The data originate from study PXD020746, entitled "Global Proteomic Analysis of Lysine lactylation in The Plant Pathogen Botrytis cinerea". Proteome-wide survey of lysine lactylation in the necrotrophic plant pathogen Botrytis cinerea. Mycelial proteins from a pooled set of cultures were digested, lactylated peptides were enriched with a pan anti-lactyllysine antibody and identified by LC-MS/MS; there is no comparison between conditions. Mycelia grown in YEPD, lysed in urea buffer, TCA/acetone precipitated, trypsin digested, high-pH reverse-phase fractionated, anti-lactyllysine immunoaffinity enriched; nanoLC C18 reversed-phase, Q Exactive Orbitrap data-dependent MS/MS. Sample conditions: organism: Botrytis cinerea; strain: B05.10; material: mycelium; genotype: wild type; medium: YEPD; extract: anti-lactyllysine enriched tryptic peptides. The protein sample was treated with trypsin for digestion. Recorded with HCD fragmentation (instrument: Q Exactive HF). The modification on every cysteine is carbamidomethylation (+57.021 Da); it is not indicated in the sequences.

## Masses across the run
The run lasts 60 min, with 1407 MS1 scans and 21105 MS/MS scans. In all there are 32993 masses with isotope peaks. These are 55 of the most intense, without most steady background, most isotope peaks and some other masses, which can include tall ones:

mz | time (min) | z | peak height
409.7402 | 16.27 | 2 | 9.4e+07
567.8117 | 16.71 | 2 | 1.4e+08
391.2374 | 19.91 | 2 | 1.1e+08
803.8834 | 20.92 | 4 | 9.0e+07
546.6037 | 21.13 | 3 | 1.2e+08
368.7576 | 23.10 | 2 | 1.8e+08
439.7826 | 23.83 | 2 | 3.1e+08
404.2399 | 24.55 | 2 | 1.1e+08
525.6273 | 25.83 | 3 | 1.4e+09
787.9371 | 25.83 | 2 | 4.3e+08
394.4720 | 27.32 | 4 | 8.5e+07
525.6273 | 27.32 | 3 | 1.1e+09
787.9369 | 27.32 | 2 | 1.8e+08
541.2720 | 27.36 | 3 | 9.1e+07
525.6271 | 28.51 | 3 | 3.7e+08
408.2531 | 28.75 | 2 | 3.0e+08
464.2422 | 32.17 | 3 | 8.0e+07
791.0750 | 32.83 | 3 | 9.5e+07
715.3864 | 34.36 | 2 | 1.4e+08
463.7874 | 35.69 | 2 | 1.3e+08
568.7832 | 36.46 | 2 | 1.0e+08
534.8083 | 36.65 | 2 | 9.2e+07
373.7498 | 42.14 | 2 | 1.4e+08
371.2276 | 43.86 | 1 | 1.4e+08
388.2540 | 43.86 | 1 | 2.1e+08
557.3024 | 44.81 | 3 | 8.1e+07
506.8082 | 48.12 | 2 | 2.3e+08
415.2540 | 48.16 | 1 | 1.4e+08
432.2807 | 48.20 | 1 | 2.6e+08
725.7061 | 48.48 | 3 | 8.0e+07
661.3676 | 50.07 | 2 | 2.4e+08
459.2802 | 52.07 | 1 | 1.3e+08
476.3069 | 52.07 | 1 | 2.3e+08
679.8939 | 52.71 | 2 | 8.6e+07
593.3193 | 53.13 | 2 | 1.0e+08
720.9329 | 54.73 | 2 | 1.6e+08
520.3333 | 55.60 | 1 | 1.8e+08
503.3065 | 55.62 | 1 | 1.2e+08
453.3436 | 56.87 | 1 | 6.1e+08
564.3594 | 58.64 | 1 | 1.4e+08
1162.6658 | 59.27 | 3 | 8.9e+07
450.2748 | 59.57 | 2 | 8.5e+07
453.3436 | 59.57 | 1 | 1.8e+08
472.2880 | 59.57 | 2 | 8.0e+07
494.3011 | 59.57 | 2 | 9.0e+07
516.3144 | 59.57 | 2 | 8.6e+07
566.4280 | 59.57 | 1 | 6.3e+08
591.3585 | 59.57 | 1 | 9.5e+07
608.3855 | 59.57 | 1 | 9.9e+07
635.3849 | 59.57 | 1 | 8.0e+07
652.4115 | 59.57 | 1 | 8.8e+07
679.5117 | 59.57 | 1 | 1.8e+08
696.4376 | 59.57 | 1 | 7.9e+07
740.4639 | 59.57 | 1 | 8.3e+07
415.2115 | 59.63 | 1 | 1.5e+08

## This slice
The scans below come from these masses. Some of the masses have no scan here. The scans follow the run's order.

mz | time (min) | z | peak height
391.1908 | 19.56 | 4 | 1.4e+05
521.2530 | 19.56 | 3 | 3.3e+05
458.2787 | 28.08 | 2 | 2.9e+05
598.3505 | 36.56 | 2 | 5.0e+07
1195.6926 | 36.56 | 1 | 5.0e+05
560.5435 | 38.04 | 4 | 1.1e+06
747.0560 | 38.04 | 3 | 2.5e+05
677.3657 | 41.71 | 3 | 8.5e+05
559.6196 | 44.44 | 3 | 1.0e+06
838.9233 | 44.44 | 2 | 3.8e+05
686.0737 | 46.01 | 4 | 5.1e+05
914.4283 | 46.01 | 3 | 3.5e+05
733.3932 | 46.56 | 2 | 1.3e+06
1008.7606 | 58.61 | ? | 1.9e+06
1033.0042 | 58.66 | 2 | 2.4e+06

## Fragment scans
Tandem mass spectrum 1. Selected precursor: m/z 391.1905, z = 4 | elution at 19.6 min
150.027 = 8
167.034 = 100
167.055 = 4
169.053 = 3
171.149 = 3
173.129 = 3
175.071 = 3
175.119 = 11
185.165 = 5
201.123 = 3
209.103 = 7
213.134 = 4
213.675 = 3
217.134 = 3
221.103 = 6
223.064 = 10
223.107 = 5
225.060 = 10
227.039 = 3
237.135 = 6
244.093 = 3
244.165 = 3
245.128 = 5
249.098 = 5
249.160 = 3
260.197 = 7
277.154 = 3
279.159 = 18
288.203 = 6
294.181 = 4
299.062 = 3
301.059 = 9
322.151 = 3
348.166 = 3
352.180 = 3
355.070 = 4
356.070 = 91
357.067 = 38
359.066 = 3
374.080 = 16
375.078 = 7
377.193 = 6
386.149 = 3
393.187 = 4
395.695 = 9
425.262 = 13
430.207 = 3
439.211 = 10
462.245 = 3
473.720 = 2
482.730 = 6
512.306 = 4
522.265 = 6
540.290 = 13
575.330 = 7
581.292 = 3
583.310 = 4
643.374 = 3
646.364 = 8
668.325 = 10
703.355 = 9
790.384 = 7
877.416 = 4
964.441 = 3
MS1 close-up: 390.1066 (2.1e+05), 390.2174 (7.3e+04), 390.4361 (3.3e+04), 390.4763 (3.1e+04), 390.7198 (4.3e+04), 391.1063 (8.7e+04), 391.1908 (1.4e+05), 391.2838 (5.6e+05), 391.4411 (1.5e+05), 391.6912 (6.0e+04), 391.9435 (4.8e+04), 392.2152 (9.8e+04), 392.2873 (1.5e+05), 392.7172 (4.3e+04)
Ions assigned:
m/z 175.119: y1 +R
m/z 288.203: y2 +L
m/z 425.262: y3 +H
m/z 213.134: y3 2+
m/z 540.290: y4 +D
m/z 703.355: y5 +Y
m/z 352.180: y5 2+
m/z 790.384: y6 +S
m/z 395.695: y6 2+
m/z 877.416: y7 +S
m/z 439.211: y7 2+
m/z 964.441: y8 +S
m/z 482.730: y8 2+
m/z 322.151: y8 3+
m/z 386.149: b3 +M[+15.9949]TH
m/z 430.207: b8 2+
m/z 473.720: y8-H2O 2+
Proposed peptides: {"M[+15.9949]THVLSSSYDHLR": 0.99}

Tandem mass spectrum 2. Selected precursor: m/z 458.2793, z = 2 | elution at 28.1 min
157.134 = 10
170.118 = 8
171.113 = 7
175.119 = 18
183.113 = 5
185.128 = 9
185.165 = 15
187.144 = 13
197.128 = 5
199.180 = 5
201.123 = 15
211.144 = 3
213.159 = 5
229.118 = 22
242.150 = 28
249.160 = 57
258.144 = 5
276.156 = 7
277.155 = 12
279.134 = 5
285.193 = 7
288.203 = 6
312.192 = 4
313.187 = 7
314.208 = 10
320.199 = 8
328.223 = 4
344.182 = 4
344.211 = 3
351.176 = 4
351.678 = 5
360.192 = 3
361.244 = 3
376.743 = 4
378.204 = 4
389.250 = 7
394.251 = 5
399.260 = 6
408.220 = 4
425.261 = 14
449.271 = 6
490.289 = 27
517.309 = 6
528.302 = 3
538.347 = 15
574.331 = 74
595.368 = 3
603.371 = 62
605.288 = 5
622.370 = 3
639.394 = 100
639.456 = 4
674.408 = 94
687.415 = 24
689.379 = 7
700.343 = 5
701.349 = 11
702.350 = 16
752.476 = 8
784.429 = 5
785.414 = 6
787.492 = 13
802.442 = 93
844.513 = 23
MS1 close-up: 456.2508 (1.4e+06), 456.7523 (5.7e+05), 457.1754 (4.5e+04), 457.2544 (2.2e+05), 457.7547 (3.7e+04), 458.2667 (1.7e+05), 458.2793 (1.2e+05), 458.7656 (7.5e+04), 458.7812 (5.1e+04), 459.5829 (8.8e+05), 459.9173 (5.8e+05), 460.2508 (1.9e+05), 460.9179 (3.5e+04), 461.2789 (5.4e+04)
Ions assigned:
m/z 276.156: y2 +EK
m/z 490.289: y3 +K[+86.0368]
m/z 603.371: y4 +L
m/z 674.408: y5 +A
m/z 787.492: y6 +L
m/z 394.251: y6 2+
m/z 844.513: y7 +G
m/z 242.150: b3 +AGL
m/z 313.187: b4 +A
m/z 258.144: y2-H2O
m/z 312.192: b6-NH3 2+
m/z 285.193: a4
m/z 449.271: prec-H2O 2+
m/z 399.260: internal ALK[+86.0368]
m/z 528.302: internal ALK[+86.0368]E
Proposed peptides: {"AGLALK[+86.0368]EK": 0.90}

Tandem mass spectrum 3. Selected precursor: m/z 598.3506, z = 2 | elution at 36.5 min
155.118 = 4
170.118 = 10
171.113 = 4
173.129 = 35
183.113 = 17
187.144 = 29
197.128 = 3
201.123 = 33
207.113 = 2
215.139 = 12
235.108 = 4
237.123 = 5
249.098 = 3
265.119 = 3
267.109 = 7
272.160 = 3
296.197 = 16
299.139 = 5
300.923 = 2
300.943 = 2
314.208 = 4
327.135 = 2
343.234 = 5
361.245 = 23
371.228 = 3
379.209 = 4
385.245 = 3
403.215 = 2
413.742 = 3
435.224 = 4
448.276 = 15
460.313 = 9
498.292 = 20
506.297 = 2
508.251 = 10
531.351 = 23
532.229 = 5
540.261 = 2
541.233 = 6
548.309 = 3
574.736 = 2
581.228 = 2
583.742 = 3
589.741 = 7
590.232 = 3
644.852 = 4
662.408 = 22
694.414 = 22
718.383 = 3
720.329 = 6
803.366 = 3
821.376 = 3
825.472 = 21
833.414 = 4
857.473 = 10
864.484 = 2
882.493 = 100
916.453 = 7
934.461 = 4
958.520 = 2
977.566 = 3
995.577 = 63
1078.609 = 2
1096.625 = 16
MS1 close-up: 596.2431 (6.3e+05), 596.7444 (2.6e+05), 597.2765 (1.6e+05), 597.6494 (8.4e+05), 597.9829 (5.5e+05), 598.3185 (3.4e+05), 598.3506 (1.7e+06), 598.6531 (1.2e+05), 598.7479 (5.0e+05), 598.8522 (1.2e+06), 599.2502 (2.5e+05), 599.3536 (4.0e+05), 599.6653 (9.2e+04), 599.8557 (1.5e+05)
Ions assigned:
m/z 361.245: y3 +TLK
m/z 448.276: y4 +S
m/z 662.408: y5 +K[+86.0368]
m/z 825.472: y6 +Y
m/z 882.493: y7 +G
m/z 995.577: y8 +L
m/z 498.292: y8 2+
m/z 1096.625: y9 +T
m/z 201.123: b2 +VT
m/z 314.208: b3 +L
m/z 371.228: b4 +G
m/z 343.234: y3-H2O
m/z 864.484: y7-H2O
m/z 977.566: y8-H2O
m/z 1078.609: y9-H2O
m/z 183.113: b2-H2O
m/z 296.197: b3-H2O
m/z 173.129: a2
m/z 171.113: internal LG
m/z 187.144: internal TL-CO
m/z 197.128: internal TL-H2O
m/z 215.139: internal TL
m/z 272.160: internal TLG
m/z 435.224: internal GYK[+86.0368]
m/z 548.309: internal LGYK[+86.0368]
Proposed peptides: {"VTLGYK[+86.0368]STLK": 0.90}

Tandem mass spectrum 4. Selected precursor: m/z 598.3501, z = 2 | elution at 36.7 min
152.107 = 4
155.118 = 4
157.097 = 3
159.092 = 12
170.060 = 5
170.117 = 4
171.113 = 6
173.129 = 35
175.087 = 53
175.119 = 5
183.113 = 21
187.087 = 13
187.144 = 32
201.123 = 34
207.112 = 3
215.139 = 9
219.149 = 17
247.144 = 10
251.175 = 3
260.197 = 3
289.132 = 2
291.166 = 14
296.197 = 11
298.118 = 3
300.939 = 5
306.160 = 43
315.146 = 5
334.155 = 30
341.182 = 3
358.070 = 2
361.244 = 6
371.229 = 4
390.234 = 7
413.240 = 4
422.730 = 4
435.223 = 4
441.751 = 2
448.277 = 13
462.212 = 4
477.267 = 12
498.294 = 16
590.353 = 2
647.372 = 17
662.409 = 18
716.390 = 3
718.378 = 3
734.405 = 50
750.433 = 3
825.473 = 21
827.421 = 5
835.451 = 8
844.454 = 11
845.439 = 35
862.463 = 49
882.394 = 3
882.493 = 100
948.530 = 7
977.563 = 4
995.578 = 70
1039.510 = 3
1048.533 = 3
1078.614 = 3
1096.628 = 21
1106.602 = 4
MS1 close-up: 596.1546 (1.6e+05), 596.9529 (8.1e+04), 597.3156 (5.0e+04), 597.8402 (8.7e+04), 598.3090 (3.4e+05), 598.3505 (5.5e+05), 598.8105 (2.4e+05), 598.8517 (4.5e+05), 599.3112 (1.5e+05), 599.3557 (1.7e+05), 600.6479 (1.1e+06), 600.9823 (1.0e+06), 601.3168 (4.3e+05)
Same precursor as scan 3 and at about the same time. Shared peaks include that scan's y3, y4, y5, y6, y7, y8, y8 2+ and y9.
Ions assigned:
m/z 260.197: y2 +LK
m/z 361.244: y3 +T
m/z 448.277: y4 +S
m/z 662.409: y5 +K[+86.0368]
m/z 825.473: y6 +Y
m/z 413.240: y6 2+
m/z 882.493: y7 +G
m/z 441.751: y7 2+
m/z 995.578: y8 +L
m/z 498.294: y8 2+
m/z 1096.628: y9 +T
m/z 201.123: b2 +VT
m/z 371.229: b4 +LG
m/z 835.451: b7 +YK[+86.0368]S
m/z 977.563: y8-H2O
m/z 1078.614: y9-H2O
m/z 183.113: b2-H2O
m/z 296.197: b3-H2O
m/z 173.129: a2
m/z 171.113: internal LG
m/z 187.144: internal TL-CO
m/z 215.139: internal TL
m/z 435.223: internal GYK[+86.0368]
Proposed peptides: {"VTLGYK[+86.0368]STLK": 0.90}

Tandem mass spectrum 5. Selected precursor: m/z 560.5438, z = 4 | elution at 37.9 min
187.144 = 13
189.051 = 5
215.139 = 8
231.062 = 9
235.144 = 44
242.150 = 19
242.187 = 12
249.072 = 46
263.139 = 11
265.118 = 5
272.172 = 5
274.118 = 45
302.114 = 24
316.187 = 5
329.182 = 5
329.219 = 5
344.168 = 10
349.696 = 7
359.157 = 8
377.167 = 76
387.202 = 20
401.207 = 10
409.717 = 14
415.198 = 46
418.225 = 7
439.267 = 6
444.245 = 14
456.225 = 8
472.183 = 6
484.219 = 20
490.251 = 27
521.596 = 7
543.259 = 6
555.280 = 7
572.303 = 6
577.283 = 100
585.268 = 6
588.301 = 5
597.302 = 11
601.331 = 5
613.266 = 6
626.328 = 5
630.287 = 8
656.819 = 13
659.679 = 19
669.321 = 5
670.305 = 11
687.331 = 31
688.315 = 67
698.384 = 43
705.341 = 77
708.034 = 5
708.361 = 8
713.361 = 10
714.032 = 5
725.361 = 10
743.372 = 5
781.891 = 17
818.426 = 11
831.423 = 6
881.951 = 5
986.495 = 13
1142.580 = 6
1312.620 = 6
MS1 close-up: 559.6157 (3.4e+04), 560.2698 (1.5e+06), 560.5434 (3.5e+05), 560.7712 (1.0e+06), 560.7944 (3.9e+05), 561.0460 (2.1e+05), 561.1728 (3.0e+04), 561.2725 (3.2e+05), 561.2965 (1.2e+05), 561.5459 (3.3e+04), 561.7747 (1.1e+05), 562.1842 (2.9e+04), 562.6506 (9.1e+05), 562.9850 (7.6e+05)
Ions assigned:
m/z 272.172: y2 +PR
m/z 601.331: y5 +ESI
m/z 698.384: y6 +P
m/z 349.696: y6 2+
m/z 418.225: y7 2+ +H
m/z 1312.620: y11
m/z 656.819: y11 2+
m/z 713.361: y12 2+ +L
m/z 781.891: y13 2+ +H
m/z 521.596: y13 3+
m/z 831.423: y14 2+ +V
m/z 881.951: y15 2+ +T
m/z 588.301: y15 3+
m/z 659.679: y17 3+ +TL
m/z 714.032: y18 3+ +Y
m/z 263.139: b2 +VY
m/z 409.717: y7-NH3 2+
m/z 235.144: a2
m/z 316.187: internal TLT
Proposed peptides: {"VYTLTVHLYANEHPESIPR": 0.99}

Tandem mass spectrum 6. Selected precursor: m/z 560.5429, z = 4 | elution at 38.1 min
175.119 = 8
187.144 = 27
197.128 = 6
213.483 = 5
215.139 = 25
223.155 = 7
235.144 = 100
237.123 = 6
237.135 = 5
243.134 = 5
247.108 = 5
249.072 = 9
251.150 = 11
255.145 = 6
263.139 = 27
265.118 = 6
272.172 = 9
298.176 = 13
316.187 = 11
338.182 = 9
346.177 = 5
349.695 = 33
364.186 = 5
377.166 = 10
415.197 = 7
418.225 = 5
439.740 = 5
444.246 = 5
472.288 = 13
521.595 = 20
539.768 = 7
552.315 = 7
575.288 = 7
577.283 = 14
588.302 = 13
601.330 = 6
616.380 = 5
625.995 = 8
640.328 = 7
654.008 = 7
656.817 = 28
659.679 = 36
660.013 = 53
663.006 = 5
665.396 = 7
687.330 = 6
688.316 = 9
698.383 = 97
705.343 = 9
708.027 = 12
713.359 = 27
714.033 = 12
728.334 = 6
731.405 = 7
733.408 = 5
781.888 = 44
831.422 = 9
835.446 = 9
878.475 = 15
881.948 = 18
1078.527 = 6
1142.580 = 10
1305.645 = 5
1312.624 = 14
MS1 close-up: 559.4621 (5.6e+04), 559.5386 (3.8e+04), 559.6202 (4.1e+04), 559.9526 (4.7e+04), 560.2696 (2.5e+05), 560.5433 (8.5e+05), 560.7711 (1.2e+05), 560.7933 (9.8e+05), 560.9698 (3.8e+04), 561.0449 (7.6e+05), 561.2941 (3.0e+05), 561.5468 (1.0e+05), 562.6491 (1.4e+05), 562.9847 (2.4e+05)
Same precursor as scan 5 and at about the same time. The peaks in common include scan 5's y12 2+, y13 2+, y13 3+, y14 2+, y15 2+, y15 3+, y17 3+ and y18 3+.
Ions assigned:
m/z 175.119: y1 +R
m/z 272.172: y2 +P
m/z 472.288: y4 +SI
m/z 601.330: y5 +E
m/z 698.383: y6 +P
m/z 349.695: y6 2+
m/z 835.446: y7 +H
m/z 418.225: y7 2+
m/z 1078.527: y9 +NE
m/z 539.768: y9 2+
m/z 575.288: y10 2+ +A
m/z 1312.624: y11 +Y
m/z 656.817: y11 2+
m/z 713.359: y12 2+ +L
m/z 781.888: y13 2+ +H
m/z 521.595: y13 3+
m/z 831.422: y14 2+ +V
m/z 881.948: y15 2+ +T
m/z 588.302: y15 3+
m/z 625.995: y16 3+ +L
m/z 659.679: y17 3+ +T
m/z 714.033: y18 3+ +Y
m/z 263.139: b2 +VY
m/z 364.186: b3 +T
m/z 255.145: y2-NH3
m/z 346.177: b3-H2O
m/z 235.144: a2
m/z 187.144: internal TL-CO
m/z 197.128: internal TL-H2O
m/z 215.139: internal TL
m/z 223.155: internal HL-CO
m/z 237.123: internal YT-CO
m/z 237.135: internal VH
m/z 247.108: internal YT-H2O
m/z 251.150: internal HL
m/z 265.118: internal YT
m/z 298.176: internal SIP
m/z 316.187: internal TLT
m/z 338.182: internal TVH
m/z 660.013: y17 3+ 13C
Proposed peptides: {"VYTLTVHLYANEHPESIPR": 0.99}

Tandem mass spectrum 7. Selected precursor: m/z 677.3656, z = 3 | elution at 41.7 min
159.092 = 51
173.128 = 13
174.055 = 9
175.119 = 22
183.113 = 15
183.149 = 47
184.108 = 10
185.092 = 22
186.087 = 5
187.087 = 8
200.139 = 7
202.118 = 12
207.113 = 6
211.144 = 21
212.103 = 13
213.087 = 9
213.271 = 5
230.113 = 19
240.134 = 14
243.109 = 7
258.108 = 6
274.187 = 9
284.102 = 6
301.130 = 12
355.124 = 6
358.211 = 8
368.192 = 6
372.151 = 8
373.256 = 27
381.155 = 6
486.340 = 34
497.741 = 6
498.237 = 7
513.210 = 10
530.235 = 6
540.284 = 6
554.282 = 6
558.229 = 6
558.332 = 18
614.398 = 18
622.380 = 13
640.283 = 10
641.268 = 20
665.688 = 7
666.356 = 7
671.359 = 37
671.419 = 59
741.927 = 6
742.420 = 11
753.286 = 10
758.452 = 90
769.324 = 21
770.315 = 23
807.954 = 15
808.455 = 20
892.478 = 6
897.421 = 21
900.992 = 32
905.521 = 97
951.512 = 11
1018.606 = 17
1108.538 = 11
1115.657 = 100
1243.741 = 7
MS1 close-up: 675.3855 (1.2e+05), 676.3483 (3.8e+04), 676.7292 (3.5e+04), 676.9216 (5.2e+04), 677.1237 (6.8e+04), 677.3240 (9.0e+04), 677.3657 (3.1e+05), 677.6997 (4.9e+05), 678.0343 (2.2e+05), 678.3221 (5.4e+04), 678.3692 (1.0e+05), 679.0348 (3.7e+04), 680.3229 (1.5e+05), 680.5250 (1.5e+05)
Ions assigned:
m/z 175.119: y1 +R
m/z 274.187: y2 +V
m/z 373.256: y3 +V
m/z 486.340: y4 +I
m/z 614.398: y5 +Q
m/z 671.419: y6 +G
m/z 758.452: y7 +S
m/z 905.521: y8 +F
m/z 1018.606: y9 +I
m/z 1115.657: y10 +P
m/z 558.332: y10 2+
m/z 1243.741: y11 +K
m/z 622.380: y11 2+
m/z 807.954: y14 2+ +NQE
m/z 900.992: y15 2+ +W
m/z 951.512: y16 2+ +T
m/z 230.113: b2 +QT
m/z 530.235: b4 +WN
m/z 741.927: y13-H2O 2+
m/z 742.420: y13-NH3 2+
m/z 892.478: y15-NH3 2+
m/z 212.103: b2-H2O
m/z 213.087: b2-NH3
m/z 513.210: b4-NH3
m/z 640.283: b5-H2O
m/z 641.268: b5-NH3
m/z 769.324: b6-H2O
m/z 770.315: b6-NH3
m/z 897.421: b7-H2O
m/z 497.741: b8-H2O 2+
m/z 498.237: b8-NH3 2+
m/z 1108.538: b9-NH3
m/z 554.282: b9-H2O 2+
m/z 202.118: a2
m/z 671.359: prec-H2O 3+
m/z 183.149: internal PI-CO
m/z 186.087: internal GQ
m/z 211.144: internal PI
m/z 243.109: internal NQ
m/z 258.108: internal QE
m/z 301.130: internal WN
m/z 358.211: internal PIF
m/z 372.151: internal NQE
m/z 558.229: internal WNQE
m/z 159.092: imm(W)
m/z 808.455: y14 2+ 13C
Proposed peptides: {"QTWNQEKPIFSGQIVVR": 0.99}

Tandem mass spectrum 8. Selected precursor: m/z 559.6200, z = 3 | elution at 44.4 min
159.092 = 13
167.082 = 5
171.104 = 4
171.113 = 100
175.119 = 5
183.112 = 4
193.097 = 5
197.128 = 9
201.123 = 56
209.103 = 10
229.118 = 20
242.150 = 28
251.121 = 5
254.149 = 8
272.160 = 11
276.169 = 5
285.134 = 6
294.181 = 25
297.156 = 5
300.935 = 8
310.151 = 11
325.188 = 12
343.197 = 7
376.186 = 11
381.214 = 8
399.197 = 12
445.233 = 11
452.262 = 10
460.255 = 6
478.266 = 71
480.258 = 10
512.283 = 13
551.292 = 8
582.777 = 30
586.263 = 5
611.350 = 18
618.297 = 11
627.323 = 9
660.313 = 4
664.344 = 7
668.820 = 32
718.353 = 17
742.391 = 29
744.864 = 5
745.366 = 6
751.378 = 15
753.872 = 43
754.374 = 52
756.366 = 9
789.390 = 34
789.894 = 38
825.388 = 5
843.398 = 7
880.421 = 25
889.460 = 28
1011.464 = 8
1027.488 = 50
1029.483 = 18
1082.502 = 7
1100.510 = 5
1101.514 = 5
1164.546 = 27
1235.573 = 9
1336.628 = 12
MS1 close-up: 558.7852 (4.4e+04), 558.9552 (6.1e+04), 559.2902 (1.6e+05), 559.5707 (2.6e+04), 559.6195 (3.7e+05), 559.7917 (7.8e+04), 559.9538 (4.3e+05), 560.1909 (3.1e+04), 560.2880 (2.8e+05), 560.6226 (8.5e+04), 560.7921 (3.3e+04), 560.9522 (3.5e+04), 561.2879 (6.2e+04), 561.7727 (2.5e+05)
Ions assigned:
m/z 294.181: y2 +FK
m/z 381.214: y3 +S
m/z 478.266: y4 +P
m/z 664.344: y5 +W
m/z 751.378: y6 +S
m/z 880.421: y7 +E
m/z 1027.488: y8 +F
m/z 1164.546: y9 +H
m/z 582.777: y9 2+
m/z 1235.573: y10 +A
m/z 618.297: y10 2+
m/z 1336.628: y11 +T
m/z 668.820: y11 2+
m/z 718.353: y12 2+ +V
m/z 753.872: y13 2+ +A
m/z 789.390: y14 2+ +A
m/z 171.113: b2 +VA
m/z 242.150: b3 +A
m/z 276.169: y2-H2O
m/z 460.255: y4-H2O
m/z 744.864: y13-H2O 2+
m/z 745.366: y13-NH3 2+
m/z 183.112: internal VT-H2O
m/z 201.123: internal VT
m/z 209.103: internal AH
m/z 254.149: internal AVT-H2O
m/z 272.160: internal AVT
m/z 285.134: internal HF
m/z 310.151: internal TAH
m/z 343.197: internal AAVT
m/z 159.092: imm(W)
m/z 754.374: y13 2+ 13C
m/z 789.894: y14 2+ 13C
Proposed peptides: {"VAAVTAHFESWPSFK": 0.99}

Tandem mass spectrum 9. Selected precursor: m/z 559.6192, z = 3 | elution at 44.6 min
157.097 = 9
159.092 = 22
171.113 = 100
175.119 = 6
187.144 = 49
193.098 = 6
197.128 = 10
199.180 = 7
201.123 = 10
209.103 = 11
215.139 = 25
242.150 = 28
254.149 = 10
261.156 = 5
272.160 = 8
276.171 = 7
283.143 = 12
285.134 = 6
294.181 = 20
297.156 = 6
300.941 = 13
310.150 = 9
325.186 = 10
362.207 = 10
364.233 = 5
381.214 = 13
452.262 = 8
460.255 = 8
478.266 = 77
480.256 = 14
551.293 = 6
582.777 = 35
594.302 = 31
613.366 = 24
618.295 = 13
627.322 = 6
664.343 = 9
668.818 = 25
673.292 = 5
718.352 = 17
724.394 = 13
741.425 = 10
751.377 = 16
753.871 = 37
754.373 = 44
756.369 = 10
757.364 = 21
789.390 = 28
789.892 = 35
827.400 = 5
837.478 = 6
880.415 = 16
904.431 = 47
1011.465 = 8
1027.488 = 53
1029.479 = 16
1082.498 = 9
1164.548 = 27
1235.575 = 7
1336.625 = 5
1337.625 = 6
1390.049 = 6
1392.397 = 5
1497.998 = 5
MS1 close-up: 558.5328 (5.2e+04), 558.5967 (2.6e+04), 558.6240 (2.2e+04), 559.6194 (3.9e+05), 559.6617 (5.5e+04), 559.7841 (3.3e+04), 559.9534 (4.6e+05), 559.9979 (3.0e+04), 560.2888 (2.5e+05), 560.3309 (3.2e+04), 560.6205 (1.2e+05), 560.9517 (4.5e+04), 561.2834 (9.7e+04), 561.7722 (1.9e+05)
Same precursor as scan 8 and at about the same time. Recurring here: scan 8's y9 2+, y10, y10 2+, y11, y11 2+, y12 2+, y13 2+ and y14 2+.
Ions assigned:
m/z 294.181: y2 +FK
m/z 381.214: y3 +S
m/z 478.266: y4 +P
m/z 664.343: y5 +W
m/z 751.377: y6 +S
m/z 880.415: y7 +E
m/z 1027.488: y8 +F
m/z 1164.548: y9 +H
m/z 582.777: y9 2+
m/z 1235.575: y10 +A
m/z 618.295: y10 2+
m/z 1336.625: y11 +T
m/z 668.818: y11 2+
m/z 718.352: y12 2+ +V
m/z 753.871: y13 2+ +A
m/z 789.390: y14 2+ +A
m/z 171.113: b2 +VA
m/z 242.150: b3 +A
m/z 276.171: y2-H2O
m/z 460.255: y4-H2O
m/z 201.123: internal VT
m/z 209.103: internal AH
m/z 254.149: internal AVT-H2O
m/z 272.160: internal AVT
m/z 285.134: internal HF
m/z 310.150: internal TAH
m/z 159.092: imm(W)
m/z 754.373: y13 2+ 13C
m/z 789.892: y14 2+ 13C
m/z 1337.625: y11 13C
Proposed peptides: {"VAAVTAHFESWPSFK": 0.99}

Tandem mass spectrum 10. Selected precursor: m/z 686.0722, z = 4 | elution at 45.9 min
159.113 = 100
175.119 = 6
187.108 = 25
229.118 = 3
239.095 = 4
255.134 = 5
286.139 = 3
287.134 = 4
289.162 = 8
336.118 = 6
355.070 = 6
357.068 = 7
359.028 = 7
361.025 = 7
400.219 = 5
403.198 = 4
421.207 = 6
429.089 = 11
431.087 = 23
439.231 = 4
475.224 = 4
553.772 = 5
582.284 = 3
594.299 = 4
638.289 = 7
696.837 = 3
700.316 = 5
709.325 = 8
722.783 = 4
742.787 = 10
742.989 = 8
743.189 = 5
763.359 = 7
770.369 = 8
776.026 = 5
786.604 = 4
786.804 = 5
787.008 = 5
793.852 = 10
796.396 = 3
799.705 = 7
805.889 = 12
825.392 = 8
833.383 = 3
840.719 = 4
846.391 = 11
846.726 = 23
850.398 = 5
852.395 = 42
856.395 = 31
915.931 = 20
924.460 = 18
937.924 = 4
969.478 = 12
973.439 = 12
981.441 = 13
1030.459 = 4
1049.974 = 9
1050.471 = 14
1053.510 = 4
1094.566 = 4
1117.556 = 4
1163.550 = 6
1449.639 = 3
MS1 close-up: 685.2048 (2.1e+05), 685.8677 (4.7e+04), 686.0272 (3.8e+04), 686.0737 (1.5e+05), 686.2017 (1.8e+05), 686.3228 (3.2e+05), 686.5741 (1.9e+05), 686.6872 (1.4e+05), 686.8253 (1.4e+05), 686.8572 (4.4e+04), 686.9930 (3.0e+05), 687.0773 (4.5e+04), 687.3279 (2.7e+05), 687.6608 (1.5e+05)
Ions assigned:
m/z 175.119: y1 +R
m/z 289.162: y2 +N
m/z 475.224: y4 +GE
m/z 638.289: y5 +Y
m/z 709.325: y6 +A
m/z 856.395: y7 +F
m/z 969.478: y8 +I
m/z 553.772: y9 2+ +H
m/z 1163.550: y10 +G
m/z 582.284: y10 2+
m/z 763.359: y13 2+ +SQF
m/z 937.924: y16 2+ +FSD
m/z 981.441: y17 2+ +S
m/z 1049.974: y18 2+ +H
m/z 700.316: y18 3+
m/z 776.026: y21 3+ +GGI
m/z 799.705: y22 3+ +A
m/z 833.383: y23 3+ +T
m/z 852.395: y24 3+ +G
m/z 187.108: b2 +SV
m/z 159.113: a2
m/z 287.134: internal GTAG
m/z 1050.471: y18 2+ 13C
Proposed peptides: {"SVGTAGGIHSFSDSQFGHIFAYGENR": 0.99}

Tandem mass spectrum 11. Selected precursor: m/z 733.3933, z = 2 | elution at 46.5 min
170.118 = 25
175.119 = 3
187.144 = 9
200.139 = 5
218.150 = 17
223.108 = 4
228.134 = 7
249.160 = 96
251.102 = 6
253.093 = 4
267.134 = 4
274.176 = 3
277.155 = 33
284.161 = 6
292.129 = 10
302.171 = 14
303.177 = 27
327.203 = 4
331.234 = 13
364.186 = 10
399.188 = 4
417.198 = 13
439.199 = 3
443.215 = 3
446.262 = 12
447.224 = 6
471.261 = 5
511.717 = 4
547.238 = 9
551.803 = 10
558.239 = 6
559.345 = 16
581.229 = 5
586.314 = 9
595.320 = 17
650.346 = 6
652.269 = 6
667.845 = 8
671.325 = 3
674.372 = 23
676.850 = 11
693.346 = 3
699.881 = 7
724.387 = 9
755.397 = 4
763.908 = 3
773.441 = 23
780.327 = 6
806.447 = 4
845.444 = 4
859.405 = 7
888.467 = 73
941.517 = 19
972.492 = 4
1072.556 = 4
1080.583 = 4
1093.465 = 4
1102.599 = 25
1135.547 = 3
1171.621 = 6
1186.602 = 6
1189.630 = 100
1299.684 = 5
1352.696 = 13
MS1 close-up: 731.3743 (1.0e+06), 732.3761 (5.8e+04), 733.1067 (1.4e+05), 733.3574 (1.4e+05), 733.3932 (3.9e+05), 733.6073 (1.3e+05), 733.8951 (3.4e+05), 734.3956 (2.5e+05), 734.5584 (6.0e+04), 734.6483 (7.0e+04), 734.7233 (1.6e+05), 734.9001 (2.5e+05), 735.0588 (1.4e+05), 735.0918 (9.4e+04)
Ions assigned:
m/z 218.150: y2 +AK
m/z 331.234: y3 +I
m/z 446.262: y4 +D
m/z 559.345: y5 +L
m/z 674.372: y6 +D
m/z 773.441: y7 +V
m/z 888.467: y8 +D
m/z 1102.599: y9 +K[+86.0368]
m/z 551.803: y9 2+
m/z 1189.630: y10 +S
m/z 595.320: y10 2+
m/z 1352.696: y11 +Y
m/z 676.850: y11 2+
m/z 277.155: b2 +IY
m/z 364.186: b3 +S
m/z 693.346: b5 +K[+86.0368]D
m/z 1135.547: b9
m/z 200.139: y2-H2O
m/z 1171.621: y10-H2O
m/z 586.314: y10-H2O 2+
m/z 667.845: y11-H2O 2+
m/z 249.160: a2
m/z 724.387: prec-H2O 2+
m/z 223.108: internal YS-CO
m/z 251.102: internal YS
m/z 274.176: internal SK[+86.0368]-CO
m/z 284.161: internal SK[+86.0368]-H2O
m/z 302.171: internal SK[+86.0368]
m/z 399.188: internal SK[+86.0368]D-H2O
m/z 417.198: internal SK[+86.0368]D
m/z 443.215: internal DVDL
Proposed peptides: {"IYSK[+86.0368]DVDLDIAK": 0.90}

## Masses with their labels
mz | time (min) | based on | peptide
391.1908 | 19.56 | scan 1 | M[+15.9949]THVLSSSYDHLR
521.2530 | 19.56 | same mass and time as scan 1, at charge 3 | M[+15.9949]THVLSSSYDHLR
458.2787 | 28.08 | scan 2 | AGLALK[+86.0368]EK
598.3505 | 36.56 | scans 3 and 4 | VTLGYK[+86.0368]STLK
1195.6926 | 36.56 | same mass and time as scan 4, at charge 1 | VTLGYK[+86.0368]STLK
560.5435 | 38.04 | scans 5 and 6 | VYTLTVHLYANEHPESIPR
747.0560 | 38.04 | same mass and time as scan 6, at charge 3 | VYTLTVHLYANEHPESIPR
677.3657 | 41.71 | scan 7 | QTWNQEKPIFSGQIVVR
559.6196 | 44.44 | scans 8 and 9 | VAAVTAHFESWPSFK
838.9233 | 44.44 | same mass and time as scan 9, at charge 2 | VAAVTAHFESWPSFK
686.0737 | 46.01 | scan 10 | SVGTAGGIHSFSDSQFGHIFAYGENR
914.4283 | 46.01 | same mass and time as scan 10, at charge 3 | SVGTAGGIHSFSDSQFGHIFAYGENR
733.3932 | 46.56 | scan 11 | IYSK[+86.0368]DVDLDIAK
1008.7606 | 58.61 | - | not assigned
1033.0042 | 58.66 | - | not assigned